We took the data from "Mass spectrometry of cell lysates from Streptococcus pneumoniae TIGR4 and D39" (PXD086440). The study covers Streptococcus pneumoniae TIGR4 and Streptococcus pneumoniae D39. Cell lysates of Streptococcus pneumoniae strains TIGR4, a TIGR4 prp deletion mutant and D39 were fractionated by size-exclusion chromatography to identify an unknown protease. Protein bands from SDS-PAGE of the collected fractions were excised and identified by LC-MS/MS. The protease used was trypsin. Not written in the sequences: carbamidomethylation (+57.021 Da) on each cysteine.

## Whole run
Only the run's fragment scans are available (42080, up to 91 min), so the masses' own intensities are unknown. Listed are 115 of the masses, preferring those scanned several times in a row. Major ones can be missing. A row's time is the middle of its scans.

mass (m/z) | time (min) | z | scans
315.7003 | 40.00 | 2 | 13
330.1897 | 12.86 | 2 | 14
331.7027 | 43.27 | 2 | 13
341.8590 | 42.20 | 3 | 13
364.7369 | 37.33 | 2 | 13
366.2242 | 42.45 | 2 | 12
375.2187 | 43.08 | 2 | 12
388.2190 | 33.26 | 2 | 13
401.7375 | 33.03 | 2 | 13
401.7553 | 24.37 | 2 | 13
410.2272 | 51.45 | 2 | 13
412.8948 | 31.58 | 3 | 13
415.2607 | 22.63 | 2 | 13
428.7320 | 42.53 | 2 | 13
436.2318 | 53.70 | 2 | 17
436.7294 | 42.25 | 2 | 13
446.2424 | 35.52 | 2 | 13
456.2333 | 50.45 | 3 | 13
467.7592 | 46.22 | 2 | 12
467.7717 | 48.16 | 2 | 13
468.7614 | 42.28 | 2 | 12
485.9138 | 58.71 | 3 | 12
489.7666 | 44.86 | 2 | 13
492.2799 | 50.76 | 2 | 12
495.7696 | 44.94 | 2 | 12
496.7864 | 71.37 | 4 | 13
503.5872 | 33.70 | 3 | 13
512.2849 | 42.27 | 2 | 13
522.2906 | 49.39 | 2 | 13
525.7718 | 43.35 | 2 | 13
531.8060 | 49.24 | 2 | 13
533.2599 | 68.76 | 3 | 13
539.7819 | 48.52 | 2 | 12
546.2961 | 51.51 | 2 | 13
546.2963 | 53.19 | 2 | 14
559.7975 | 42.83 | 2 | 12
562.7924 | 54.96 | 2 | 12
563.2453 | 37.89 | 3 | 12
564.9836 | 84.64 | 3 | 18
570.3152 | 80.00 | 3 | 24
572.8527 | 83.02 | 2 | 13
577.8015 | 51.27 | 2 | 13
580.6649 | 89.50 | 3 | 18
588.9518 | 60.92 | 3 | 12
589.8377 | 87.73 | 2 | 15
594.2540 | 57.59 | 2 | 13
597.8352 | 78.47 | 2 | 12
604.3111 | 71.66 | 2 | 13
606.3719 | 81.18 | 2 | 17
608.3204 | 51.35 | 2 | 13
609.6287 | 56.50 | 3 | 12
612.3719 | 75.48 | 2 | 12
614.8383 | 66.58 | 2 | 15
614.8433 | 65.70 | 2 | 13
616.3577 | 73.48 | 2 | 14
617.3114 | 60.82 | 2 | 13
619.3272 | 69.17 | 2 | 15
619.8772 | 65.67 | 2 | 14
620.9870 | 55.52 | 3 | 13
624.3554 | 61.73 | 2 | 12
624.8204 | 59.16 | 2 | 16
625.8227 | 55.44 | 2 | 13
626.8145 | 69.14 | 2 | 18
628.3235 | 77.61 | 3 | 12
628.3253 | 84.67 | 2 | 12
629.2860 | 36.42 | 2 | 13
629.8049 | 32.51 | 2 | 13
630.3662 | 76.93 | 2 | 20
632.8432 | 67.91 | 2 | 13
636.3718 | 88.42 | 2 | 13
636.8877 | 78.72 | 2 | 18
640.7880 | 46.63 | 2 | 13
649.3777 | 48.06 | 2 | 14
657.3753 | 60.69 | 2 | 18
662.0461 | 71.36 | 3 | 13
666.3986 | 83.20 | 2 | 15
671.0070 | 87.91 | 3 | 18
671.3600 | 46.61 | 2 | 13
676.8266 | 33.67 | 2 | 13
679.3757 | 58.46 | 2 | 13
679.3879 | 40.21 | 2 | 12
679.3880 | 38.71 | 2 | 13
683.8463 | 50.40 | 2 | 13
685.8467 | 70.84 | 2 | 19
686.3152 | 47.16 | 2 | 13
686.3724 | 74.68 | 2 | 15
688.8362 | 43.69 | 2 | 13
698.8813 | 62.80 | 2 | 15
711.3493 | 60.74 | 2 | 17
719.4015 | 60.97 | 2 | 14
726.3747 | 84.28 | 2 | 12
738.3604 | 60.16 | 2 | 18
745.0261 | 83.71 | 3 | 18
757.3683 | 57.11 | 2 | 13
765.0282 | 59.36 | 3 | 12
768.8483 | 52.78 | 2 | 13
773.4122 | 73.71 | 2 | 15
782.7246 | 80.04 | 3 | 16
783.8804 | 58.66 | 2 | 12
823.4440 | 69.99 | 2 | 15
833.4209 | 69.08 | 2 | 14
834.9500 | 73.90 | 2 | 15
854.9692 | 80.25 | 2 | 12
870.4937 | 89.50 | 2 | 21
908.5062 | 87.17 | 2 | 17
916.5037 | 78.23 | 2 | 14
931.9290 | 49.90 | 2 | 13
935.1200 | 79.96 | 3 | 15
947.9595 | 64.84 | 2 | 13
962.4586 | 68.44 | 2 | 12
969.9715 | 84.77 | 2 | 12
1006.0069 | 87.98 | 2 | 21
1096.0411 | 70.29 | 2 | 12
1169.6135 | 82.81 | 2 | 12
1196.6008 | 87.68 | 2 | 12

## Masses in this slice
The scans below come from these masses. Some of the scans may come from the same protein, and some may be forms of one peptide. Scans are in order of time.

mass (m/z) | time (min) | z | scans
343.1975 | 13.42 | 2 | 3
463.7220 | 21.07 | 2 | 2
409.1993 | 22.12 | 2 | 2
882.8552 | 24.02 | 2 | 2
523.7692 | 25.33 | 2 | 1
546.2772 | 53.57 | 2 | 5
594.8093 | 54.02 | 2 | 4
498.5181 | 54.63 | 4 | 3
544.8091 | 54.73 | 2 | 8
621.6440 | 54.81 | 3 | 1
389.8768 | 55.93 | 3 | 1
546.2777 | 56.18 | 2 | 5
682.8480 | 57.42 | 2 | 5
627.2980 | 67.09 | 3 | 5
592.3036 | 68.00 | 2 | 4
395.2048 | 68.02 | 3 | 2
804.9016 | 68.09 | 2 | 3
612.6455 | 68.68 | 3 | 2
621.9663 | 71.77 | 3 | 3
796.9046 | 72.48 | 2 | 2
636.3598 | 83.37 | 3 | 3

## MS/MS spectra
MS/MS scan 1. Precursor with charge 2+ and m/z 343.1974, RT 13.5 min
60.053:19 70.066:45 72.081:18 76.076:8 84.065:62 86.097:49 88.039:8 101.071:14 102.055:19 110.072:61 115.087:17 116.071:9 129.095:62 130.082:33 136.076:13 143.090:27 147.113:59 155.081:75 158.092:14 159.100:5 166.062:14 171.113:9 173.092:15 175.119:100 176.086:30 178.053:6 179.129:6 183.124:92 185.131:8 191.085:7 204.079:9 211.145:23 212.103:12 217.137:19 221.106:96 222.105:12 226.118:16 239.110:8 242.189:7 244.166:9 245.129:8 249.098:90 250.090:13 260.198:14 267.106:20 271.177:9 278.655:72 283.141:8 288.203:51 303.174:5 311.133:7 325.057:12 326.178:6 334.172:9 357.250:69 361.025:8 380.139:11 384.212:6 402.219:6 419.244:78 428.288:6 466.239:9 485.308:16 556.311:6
Best hit: EAGAPIK
Match probability: 85%
Other contenders: none found
Source protein: Ribonucleoside-diphosphate reductase (nrdE, A0A0H2ZNG8)
Assignments: 70.066 [imm P], 86.097 [imm L/I], 102.055 [a1], 147.113 [y1], 173.092 [a2], 242.189 [y2-H2O], 260.198 [y2], 311.133 [b4-H2O], 357.250 [y3], 428.288 [y4], 485.308 [y5]

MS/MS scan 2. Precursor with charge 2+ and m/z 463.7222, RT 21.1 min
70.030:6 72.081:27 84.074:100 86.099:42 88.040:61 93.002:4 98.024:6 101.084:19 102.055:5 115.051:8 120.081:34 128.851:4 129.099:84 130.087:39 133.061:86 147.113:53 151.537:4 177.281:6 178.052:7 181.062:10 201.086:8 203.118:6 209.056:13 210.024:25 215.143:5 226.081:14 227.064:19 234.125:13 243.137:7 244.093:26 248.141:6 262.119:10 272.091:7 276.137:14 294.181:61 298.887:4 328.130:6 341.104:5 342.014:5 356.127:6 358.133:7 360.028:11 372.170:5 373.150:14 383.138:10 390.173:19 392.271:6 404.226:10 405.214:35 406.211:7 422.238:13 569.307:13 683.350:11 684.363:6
Best hit: DQNFQFK
Match probability: 99%
Other contenders: none found
Source protein: Ribonucleoside-diphosphate reductase (nrdE, A0A0H2ZNG8)
Assignments: 88.040 [a1], 120.081 [imm F], 130.087 [y1-NH3], 147.113 [y1], 226.081 [b2-H2O], 227.064 [b2-NH3], 244.093 [b2], 294.181 [y2], 341.104 [b3-NH3], 358.133 [b3], 390.173 [internal-QNF], 404.226 [y3-H2O], 405.214 [y3-NH3], 406.211 [y6 2+], 422.238 [y3], 569.307 [y4], 683.350 [y5]

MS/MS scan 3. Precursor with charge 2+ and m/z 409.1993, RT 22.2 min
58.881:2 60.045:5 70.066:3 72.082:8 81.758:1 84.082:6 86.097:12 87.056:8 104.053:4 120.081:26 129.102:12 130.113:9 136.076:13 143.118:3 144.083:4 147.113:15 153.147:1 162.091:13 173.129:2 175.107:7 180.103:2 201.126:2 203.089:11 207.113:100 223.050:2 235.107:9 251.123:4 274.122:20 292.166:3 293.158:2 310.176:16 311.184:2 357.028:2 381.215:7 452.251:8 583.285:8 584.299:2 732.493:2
Best hit: SFMAAYK
Match probability: 99%
Other contenders: none found
Source protein: Ribonucleoside-diphosphate reductase (nrdE, A0A0H2ZNG8)
Assignments: 60.045 [a1], 84.082 [imm K-NH3], 104.053 [imm M], 120.081 [imm F], 129.102 [y1-H2O], 136.076 [imm Y], 147.113 [y1], 207.113 [a2], 235.107 [b2], 274.122 [internal-MAA], 292.166 [y2-H2O], 310.176 [y2], 381.215 [y3], 452.251 [y4], 583.285 [y5]

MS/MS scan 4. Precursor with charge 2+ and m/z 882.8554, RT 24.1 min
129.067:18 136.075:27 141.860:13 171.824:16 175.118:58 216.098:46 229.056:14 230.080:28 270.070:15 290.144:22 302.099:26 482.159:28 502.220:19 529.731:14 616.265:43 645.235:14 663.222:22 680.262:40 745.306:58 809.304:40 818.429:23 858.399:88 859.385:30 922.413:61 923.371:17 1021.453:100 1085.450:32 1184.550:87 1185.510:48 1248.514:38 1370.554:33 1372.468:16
Best hit: TNDGEYYLENM(+15.99)EDR
Match probability: 99%
Other contenders: none found
Source protein: Ribonucleoside-diphosphate reductase (nrdE, A0A0H2ZNG8)
Assignments: 136.075 [imm Y], 175.118 [y1], 216.098 [b2], 290.144 [y2], 302.099 [internal-DGE], 502.220 [y4-CH4SO], 616.265 [y5-CH4SO], 663.222 [b6-NH3], 745.306 [y6-CH4SO], 809.304 [y6], 1021.453 [y8-CH4SO], 1248.514 [y9]

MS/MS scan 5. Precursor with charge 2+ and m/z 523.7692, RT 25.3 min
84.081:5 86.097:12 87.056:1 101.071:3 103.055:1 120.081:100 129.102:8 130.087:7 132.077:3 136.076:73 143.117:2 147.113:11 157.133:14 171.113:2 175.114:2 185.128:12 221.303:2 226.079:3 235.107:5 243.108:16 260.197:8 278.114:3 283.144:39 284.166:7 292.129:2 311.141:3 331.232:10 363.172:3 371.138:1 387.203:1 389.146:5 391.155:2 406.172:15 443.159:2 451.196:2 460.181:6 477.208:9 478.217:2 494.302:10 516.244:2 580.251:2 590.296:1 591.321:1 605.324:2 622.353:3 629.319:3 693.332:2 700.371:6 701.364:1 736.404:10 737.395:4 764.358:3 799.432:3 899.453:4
Best hit: FYNQYALK
Match probability: 99%
Other contenders: none found
Source protein: Ribonucleoside-diphosphate reductase (nrdE, A0A0H2ZNG8)
Assignments: 84.081 [imm K-NH3], 86.097 [imm L/I], 87.056 [imm N], 101.071 [imm Q], 120.081 [imm F], 129.102 [y1-H2O], 130.087 [y1-NH3], 136.076 [imm Y], 147.113 [y1], 157.133 [internal-AL-CO], 185.128 [internal-AL], 235.107 [internal-YA], 243.108 [internal-NQ], 260.197 [y2], 278.114 [internal-YN], 283.144 [a2], 292.129 [internal-QY], 311.141 [b2], 331.232 [y3], 406.172 [internal-YNQ], 477.208 [internal-NQYA], 494.302 [y4], 605.324 [y5-NH3], 622.353 [y5], 736.404 [y6], 899.453 [y7]

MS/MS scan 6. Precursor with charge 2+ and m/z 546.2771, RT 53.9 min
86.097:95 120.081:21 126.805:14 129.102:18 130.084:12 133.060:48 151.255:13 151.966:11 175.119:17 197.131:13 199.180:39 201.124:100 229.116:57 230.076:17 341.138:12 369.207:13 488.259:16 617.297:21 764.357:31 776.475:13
Best hit: DLVFENAGAR
Match probability: 99%
Other contenders: none found
Source protein: Aminopeptidase PepS (pepS, A0A0H2ZQA9)
Assignments: 86.097 [imm L/I], 120.081 [imm F], 175.119 [y1], 201.124 [a2], 229.116 [b2], 488.259 [y5], 617.297 [y6], 764.357 [y7]

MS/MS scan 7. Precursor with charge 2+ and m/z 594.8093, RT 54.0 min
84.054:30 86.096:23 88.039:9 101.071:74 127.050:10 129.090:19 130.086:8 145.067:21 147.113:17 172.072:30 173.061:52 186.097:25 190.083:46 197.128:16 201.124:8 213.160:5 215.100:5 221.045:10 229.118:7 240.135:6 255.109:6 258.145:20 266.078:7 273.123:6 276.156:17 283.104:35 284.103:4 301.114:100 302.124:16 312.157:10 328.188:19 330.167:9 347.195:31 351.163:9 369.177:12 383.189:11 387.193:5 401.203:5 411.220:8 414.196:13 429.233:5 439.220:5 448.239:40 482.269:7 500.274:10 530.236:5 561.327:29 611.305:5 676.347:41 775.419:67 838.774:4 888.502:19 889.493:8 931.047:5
Best hit: DGQIVDITAEK
Match probability: 99%
Other contenders: none found
Source protein: Aminopeptidase PepS (pepS, A0A0H2ZQA9)
Assignments: 86.096 [imm L/I], 88.039 [a1], 101.071 [imm Q], 130.086 [y1-NH3], 147.113 [y1], 201.124 [internal-DI-CO], 213.160 [internal-IV], 229.118 [internal-DI], 258.145 [y2-H2O], 273.123 [a3], 276.156 [y2], 283.104 [b3-H2O], 301.114 [b3], 328.188 [internal-IVD], 330.167 [y3-NH3], 347.195 [y3], 401.203 [internal-DITA], 414.196 [b4], 429.233 [internal-VDIT], 448.239 [y4], 500.274 [y9-NH3 2+], 561.327 [y5], 676.347 [y6], 775.419 [y7], 888.502 [y8]

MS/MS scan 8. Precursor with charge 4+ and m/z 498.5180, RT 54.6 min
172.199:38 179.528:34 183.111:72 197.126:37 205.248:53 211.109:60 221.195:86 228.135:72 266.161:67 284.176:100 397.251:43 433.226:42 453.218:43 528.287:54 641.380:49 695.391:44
Best hit: LNNEINRPVN(+0.98)GQIMLHK
Match probability: 50%
Other contenders: LNNEIN(+0.98)RPVNGQIMLHK [15%]; LNN(+0.98)EINRPVNGQIMLHK [15%]
Source protein: Ribonucleoside-diphosphate reductase (nrdE, A0A0H2ZNG8), if the peptide is right
Assignments (first sequence): 211.109 [b2-NH3], 228.135 [b2], 266.161 [y2-H2O], 284.176 [y2], 397.251 [y3], 453.218 [b4-H2O], 528.287 [y4], 641.380 [y5]

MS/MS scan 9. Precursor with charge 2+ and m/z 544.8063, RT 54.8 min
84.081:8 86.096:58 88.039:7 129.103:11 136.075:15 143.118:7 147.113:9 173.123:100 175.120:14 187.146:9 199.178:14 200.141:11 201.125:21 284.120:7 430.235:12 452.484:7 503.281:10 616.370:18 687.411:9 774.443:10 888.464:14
Best hit: SINSALQLSR
Match probability: 99%
Other contenders: none found
Source protein: Ribonucleoside-diphosphate reductase (nrdE, A0A0H2ZNG8)
Assignments: 86.096 [imm L/I], 175.120 [y1], 201.125 [b2], 616.370 [y5], 687.411 [y6], 774.443 [y7]

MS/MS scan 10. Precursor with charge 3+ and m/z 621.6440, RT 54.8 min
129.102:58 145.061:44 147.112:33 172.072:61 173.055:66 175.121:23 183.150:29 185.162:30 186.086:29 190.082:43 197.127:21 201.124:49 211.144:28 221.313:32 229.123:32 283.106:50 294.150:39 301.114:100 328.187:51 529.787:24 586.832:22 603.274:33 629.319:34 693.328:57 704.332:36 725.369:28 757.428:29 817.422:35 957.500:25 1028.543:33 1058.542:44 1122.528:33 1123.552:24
Compared with scan 7, this peptide measures about 674.31 Da heavier. Recurring here: that scan's b3 and y1. Shifted by that mass: that scan's y4 to 1122.528 (y10 here).
Best hit: DGQIVDITAEKGDQVM(+15.99)K
Match probability: 90%
Other contenders: none found
Source protein: Aminopeptidase PepS (pepS, A0A0H2ZQA9)
Assignments: 129.102 [y1-H2O], 145.061 [a2], 147.112 [y1], 173.055 [b2], 283.106 [b3-H2O], 294.150 [y2], 301.114 [b3], 328.187 [internal-IVD], 693.328 [y6], 725.369 [y13 2+], 957.500 [y9-CH4SO], 1058.542 [y10-CH4SO], 1122.528 [y10]

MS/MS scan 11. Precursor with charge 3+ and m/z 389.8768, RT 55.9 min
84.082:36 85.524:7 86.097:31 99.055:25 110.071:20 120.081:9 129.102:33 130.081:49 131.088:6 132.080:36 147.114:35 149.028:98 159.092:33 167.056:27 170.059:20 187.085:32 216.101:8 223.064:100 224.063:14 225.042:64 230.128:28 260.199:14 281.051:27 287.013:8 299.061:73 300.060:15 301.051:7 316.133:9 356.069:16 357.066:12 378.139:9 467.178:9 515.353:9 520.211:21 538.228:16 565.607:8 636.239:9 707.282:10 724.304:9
Best hit: AWEEHAAILK
Match probability: 90%
Other contenders: none found
Source protein: Aminopeptidase PepS (pepS, A0A0H2ZQA9)
Assignments: 84.082 [imm K-NH3], 86.097 [imm L/I], 110.071 [imm H], 129.102 [y1-H2O], 147.114 [y1], 159.092 [imm W], 230.128 [a2], 260.199 [y2], 515.353 [y5], 724.304 [b6]

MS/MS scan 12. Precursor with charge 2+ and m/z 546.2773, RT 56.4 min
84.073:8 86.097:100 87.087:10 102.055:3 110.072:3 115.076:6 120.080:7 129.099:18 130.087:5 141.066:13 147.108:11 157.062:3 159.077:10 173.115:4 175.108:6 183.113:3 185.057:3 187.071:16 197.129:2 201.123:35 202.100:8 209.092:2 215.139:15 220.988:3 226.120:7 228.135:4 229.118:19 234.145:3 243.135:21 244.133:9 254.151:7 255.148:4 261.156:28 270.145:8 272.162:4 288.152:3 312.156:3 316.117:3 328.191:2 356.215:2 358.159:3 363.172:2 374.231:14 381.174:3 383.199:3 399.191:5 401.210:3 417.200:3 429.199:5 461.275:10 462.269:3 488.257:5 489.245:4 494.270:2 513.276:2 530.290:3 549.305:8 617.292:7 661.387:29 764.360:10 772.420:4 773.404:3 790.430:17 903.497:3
The same precursor as scan 6, but 3 min later. Recurring here: scan 6's b2, y5, y6 and y7.
Best hit: DLVFENAGAR
Match probability: 90%
Other contenders: none found
Source protein: Aminopeptidase PepS (pepS, A0A0H2ZQA9)
Assignments: 86.097 [imm L/I], 102.055 [imm E], 120.080 [imm F], 201.123 [a2], 229.118 [b2], 328.191 [b3], 488.257 [y5], 617.292 [y6], 764.360 [y7]
Likely also present: ADIELSSLNK (2+), giving 187.071 [b2], 261.156 [y2], 429.199 [b4], 461.275 [y4], 661.387 [y6], 790.430 [y7]

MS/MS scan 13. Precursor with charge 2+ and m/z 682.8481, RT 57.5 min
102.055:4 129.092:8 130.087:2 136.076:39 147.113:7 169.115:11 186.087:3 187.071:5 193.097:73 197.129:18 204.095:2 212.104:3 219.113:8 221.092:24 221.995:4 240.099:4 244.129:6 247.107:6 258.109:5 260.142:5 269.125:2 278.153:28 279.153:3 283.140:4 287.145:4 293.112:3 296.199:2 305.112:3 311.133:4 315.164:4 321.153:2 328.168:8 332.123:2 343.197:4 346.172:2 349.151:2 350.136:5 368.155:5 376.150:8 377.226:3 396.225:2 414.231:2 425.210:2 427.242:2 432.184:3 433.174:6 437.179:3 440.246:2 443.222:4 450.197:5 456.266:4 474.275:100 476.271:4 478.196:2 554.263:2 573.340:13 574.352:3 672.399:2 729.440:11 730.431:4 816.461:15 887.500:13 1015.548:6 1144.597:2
Best hit: GYEGAASGVVPVMK
Match probability: 99%
Other contenders: none found
Source protein: Ribonucleoside-diphosphate reductase (nrdE, A0A0H2ZNG8)
Assignments: 102.055 [imm E], 130.087 [y1-NH3], 136.076 [imm Y], 147.113 [y1], 187.071 [internal-EG], 193.097 [a2], 197.129 [internal-VP], 221.092 [b2], 240.099 [internal-EGA-H2O], 244.129 [internal-SGV], 258.109 [internal-EGA], 260.142 [y2-H2O], 278.153 [y2], 293.112 [internal-YE], 296.199 [internal-VVP], 315.164 [internal-ASGV], 328.168 [internal-PVM], 332.123 [b3-H2O], 343.197 [internal-SGVV], 350.136 [b3], 377.226 [y3], 450.197 [a5], 456.266 [y4-H2O], 474.275 [y4], 478.196 [b5], 573.340 [y5], 672.399 [y6], 729.440 [y7], 816.461 [y8], 887.500 [y9], 1015.548 [y11], 1144.597 [y12]

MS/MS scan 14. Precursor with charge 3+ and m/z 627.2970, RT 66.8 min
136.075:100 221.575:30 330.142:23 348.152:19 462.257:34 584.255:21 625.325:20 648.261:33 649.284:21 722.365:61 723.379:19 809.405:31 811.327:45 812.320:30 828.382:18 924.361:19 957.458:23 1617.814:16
Best hit: KNEEM(+15.99)YLFSPYSVEK
Match probability: 90%
Other contenders: none found
Source protein: Ribonucleoside-diphosphate reductase (nrdE, A0A0H2ZNG8)
Assignments: 136.075 [imm Y], 462.257 [y4], 625.325 [y5], 648.261 [b5], 722.365 [y6], 809.405 [y7], 811.327 [b6]

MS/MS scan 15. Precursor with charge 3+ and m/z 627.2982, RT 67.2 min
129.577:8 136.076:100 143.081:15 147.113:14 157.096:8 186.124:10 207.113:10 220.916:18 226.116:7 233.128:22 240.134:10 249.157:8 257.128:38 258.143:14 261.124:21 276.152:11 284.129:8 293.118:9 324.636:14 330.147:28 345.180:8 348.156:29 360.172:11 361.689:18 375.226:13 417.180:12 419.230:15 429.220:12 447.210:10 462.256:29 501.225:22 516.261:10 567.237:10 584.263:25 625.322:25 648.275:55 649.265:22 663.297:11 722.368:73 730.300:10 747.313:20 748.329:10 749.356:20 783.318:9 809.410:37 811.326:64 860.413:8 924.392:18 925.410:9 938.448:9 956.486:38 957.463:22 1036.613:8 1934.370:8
The same precursor as scan 14 and at about the same time. Recurring here: that scan's b5, b6, y4, y5, y6 and y7.
Best hit: KNEEM(+15.99)YLFSPYSVEK
Match probability: 99%
Other contenders: none found
Source protein: Ribonucleoside-diphosphate reductase (nrdE, A0A0H2ZNG8)
Assignments: 129.577 [y2-H2O 2+], 136.076 [imm Y], 147.113 [y1], 226.116 [b2-NH3], 233.128 [internal-PY-CO], 258.143 [y2-H2O], 261.124 [internal-PY], 276.152 [y2], 324.636 [b5 2+], 330.147 [internal-SPY-H2O], 348.156 [internal-SPY], 361.689 [y6 2+], 375.226 [y3], 462.256 [y4], 501.225 [b4], 584.263 [b5-CH4SO], 625.322 [y5], 648.275 [b5], 722.368 [y6], 809.410 [y7], 811.326 [b6], 860.413 [b7-CH4SO], 938.448 [y8-H2O], 956.486 [y8]

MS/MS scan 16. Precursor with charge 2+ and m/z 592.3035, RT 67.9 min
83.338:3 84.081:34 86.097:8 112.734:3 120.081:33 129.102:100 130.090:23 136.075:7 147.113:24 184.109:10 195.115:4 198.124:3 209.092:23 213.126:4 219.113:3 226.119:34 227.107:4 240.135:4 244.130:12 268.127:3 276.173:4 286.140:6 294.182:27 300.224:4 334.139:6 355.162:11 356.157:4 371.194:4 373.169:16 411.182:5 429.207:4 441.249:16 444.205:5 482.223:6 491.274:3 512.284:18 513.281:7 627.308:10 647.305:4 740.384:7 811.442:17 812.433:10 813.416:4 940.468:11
Best hit: DKEALDAFFK
Match probability: 99%
Other contenders: none found
Source protein: Ribonucleoside-diphosphate reductase (nrdE, A0A0H2ZNG8)
Assignments: 84.081 [imm K-NH3], 86.097 [imm L/I], 120.081 [imm F], 129.102 [y1-H2O], 147.113 [y1], 219.113 [internal-AF], 226.119 [b2-H2O], 244.130 [b2], 294.182 [y2], 334.139 [internal-DAF], 355.162 [b3-H2O], 373.169 [b3], 441.249 [y3], 444.205 [b4], 512.284 [y4], 627.308 [y5], 740.384 [y6], 811.442 [y7], 940.468 [y8]

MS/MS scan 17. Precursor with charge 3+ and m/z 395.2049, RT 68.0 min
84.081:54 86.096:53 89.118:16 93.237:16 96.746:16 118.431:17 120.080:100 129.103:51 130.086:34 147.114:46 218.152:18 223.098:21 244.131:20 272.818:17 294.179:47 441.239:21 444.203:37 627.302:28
Same neutral mass as scan 16, in a different charge state and at about the same time. Recurring here: scan 16's b2, b4, y1, y2, y3 and y5.
Best hit: DKEALDAFFK
Match probability: 99%
Other contenders: none found
Source protein: Ribonucleoside-diphosphate reductase (nrdE, A0A0H2ZNG8)
Assignments: 84.081 [imm K-NH3], 86.096 [imm L/I], 120.080 [imm F], 129.103 [y1-H2O], 130.086 [y1-NH3], 147.114 [y1], 244.131 [b2], 294.179 [y2], 441.239 [y3], 444.203 [b4], 627.302 [y5]

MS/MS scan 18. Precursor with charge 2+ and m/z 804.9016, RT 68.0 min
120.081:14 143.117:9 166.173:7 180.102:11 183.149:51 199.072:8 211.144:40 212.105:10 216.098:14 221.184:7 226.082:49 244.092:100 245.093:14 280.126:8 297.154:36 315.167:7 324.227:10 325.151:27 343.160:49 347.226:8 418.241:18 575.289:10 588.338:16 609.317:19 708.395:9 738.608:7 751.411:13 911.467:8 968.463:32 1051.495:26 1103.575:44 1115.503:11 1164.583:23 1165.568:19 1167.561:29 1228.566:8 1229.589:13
Best hit: ENVVPNTM(+15.99)VFDSIK
Match probability: 90%
Other contenders: none found
Source protein: Ribonucleoside-diphosphate reductase (nrdE, A0A0H2ZNG8)
Assignments: 120.081 [imm F], 216.098 [a2], 226.082 [b2-H2O], 244.092 [b2], 315.167 [a3], 325.151 [b3-H2O], 343.160 [b3], 347.226 [y3], 575.289 [y10-H2O 2+], 609.317 [y5], 708.395 [y6], 1167.561 [y10]

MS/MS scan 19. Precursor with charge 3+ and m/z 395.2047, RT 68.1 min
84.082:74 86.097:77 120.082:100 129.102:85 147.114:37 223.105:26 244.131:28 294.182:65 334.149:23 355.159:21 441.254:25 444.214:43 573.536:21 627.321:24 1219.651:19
The same neutral mass as scan 16, at another charge and at about the same time. The peaks in common include that scan's b2, b4, y1, y2, y3 and y5.
Best hit: DKEALDAFFK
Match probability: 99%
Other contenders: none found
Source protein: Ribonucleoside-diphosphate reductase (nrdE, A0A0H2ZNG8)
Assignments: 84.082 [imm K-NH3], 86.097 [imm L/I], 120.082 [imm F], 129.102 [y1-H2O], 147.114 [y1], 244.131 [b2], 294.182 [y2], 355.159 [b3-H2O], 441.254 [y3], 444.214 [b4], 627.321 [y5]

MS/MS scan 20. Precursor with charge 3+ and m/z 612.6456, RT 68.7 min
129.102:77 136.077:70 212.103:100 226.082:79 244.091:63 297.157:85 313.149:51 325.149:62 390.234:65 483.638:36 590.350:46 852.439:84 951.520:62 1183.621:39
Best hit: ENVVPNTMVFDSIKDK
Match probability: 90%
Other contenders: none found
Source protein: Ribonucleoside-diphosphate reductase (nrdE, A0A0H2ZNG8)
Assignments: 129.102 [y1-H2O], 212.103 [internal-PN], 226.082 [b2-H2O], 244.091 [b2], 313.149 [internal-PNT], 325.149 [b3-H2O], 390.234 [y3], 590.350 [y5], 852.439 [y7], 951.520 [y8], 1183.621 [y10]

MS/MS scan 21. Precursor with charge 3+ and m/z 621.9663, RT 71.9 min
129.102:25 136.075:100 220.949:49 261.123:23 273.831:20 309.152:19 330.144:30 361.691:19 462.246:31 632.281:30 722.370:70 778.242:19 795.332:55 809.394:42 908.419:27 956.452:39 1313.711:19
Against scan 14, this peptide measures about 15.99 Da lighter. The peaks in common include scan 14's y6 and y7. Moved by the same mass: that scan's b5 to 632.281, b6 to 795.332.
Best hit: KNEEMYLFSPYSVEK
Match probability: 90%
Other contenders: none found
Source protein: Ribonucleoside-diphosphate reductase (nrdE, A0A0H2ZNG8)
Assignments: 129.102 [y1-H2O], 136.075 [imm Y], 261.123 [internal-PY], 361.691 [y6 2+], 632.281 [b5], 722.370 [y6], 795.332 [b6], 809.394 [y7], 908.419 [b7]

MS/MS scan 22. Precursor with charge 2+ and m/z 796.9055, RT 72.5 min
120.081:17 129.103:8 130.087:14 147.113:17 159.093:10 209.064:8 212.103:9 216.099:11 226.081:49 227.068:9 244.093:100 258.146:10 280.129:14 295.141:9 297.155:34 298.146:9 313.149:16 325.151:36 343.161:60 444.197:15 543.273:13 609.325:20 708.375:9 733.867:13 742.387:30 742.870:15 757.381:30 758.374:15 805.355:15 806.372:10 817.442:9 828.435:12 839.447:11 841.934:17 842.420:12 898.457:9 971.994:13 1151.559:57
Compared with scan 18, the neutral mass is about 15.99 Da lighter. Shared peaks include that scan's b2, b3 and y5.
Best hit: ENVVPNTMVFDSIK
Match probability: 90%
Other contenders: none found
Source protein: Ribonucleoside-diphosphate reductase (nrdE, A0A0H2ZNG8)
Assignments: 120.081 [imm F], 129.103 [y1-H2O], 130.087 [y1-NH3], 147.113 [y1], 212.103 [internal-PN], 216.099 [a2], 226.081 [b2-H2O], 227.068 [b2-NH3], 244.093 [b2], 295.141 [internal-PNT-H2O], 313.149 [internal-PNT], 325.151 [b3-H2O], 343.161 [b3], 609.325 [y5]

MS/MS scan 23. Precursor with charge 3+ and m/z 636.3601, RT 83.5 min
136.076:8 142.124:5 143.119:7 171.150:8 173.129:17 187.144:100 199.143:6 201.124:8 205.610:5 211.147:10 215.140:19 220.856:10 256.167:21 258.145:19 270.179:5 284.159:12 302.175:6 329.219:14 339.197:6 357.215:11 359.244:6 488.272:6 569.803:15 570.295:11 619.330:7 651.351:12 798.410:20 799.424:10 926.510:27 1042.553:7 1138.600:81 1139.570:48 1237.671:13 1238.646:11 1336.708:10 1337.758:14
Best hit: TLSLGVVVPDKFYELAR
Match probability: 99%
Other contenders: none found
Source protein: Ribonucleoside-diphosphate reductase (nrdE, A0A0H2ZNG8)
Assignments: 136.076 [imm Y], 173.129 [internal-LS-CO], 187.144 [a2], 201.124 [internal-LS], 215.140 [b2], 256.167 [internal-GVV], 258.145 [internal-SLG], 284.159 [b3-H2O], 302.175 [b3], 357.215 [internal-SLGV], 359.244 [y3], 569.803 [y9 2+], 619.330 [y10 2+], 651.351 [y5], 798.410 [y6], 926.510 [y7], 1138.600 [y9], 1237.671 [y10], 1336.708 [y11]

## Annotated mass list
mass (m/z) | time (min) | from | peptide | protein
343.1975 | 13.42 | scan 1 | EAGAPIK | nrdE
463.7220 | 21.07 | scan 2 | DQNFQFK | nrdE
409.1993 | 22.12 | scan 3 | SFMAAYK | nrdE
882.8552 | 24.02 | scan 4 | TNDGEYYLENM(+15.99)EDR | nrdE
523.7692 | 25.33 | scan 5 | FYNQYALK | nrdE
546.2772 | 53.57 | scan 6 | DLVFENAGAR | pepS
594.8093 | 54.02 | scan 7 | DGQIVDITAEK | pepS
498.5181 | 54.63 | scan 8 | LNNEINRPVN(+0.98)GQIMLHK (uncertain) | nrdE, if the peptide is right
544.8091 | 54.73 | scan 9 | SINSALQLSR | nrdE
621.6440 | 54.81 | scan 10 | DGQIVDITAEKGDQVM(+15.99)K | pepS
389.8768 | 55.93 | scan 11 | AWEEHAAILK | pepS
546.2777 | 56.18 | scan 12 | DLVFENAGAR | pepS
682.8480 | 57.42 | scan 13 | GYEGAASGVVPVMK | nrdE
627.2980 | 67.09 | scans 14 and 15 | KNEEM(+15.99)YLFSPYSVEK | nrdE
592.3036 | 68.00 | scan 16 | DKEALDAFFK | nrdE
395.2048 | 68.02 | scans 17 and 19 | DKEALDAFFK | nrdE
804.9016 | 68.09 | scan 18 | ENVVPNTM(+15.99)VFDSIK | nrdE
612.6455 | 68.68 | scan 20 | ENVVPNTMVFDSIKDK | nrdE
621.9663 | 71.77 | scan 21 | KNEEMYLFSPYSVEK | nrdE
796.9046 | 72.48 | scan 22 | ENVVPNTMVFDSIK | nrdE
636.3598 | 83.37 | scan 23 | TLSLGVVVPDKFYELAR | nrdE

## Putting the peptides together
- Scans 1, 2, 3, 4, 5, 9, 13, 14, 15, 16, 17, 18, 19, 20, 21, 22 and 23: 12 peptides of Ribonucleoside-diphosphate reductase (nrdE, A0A0H2ZNG8). These scans cover residues 31-56, 88-123, 187-196, 210-230 and 279-310 of its 719 residues. Scan 8 may belong here too.
- Scans 6, 7, 10, 11 and 12: 4 peptides of Aminopeptidase PepS (pepS, A0A0H2ZQA9). These scans cover residues 190-199 and 289-315 of its 413 residues.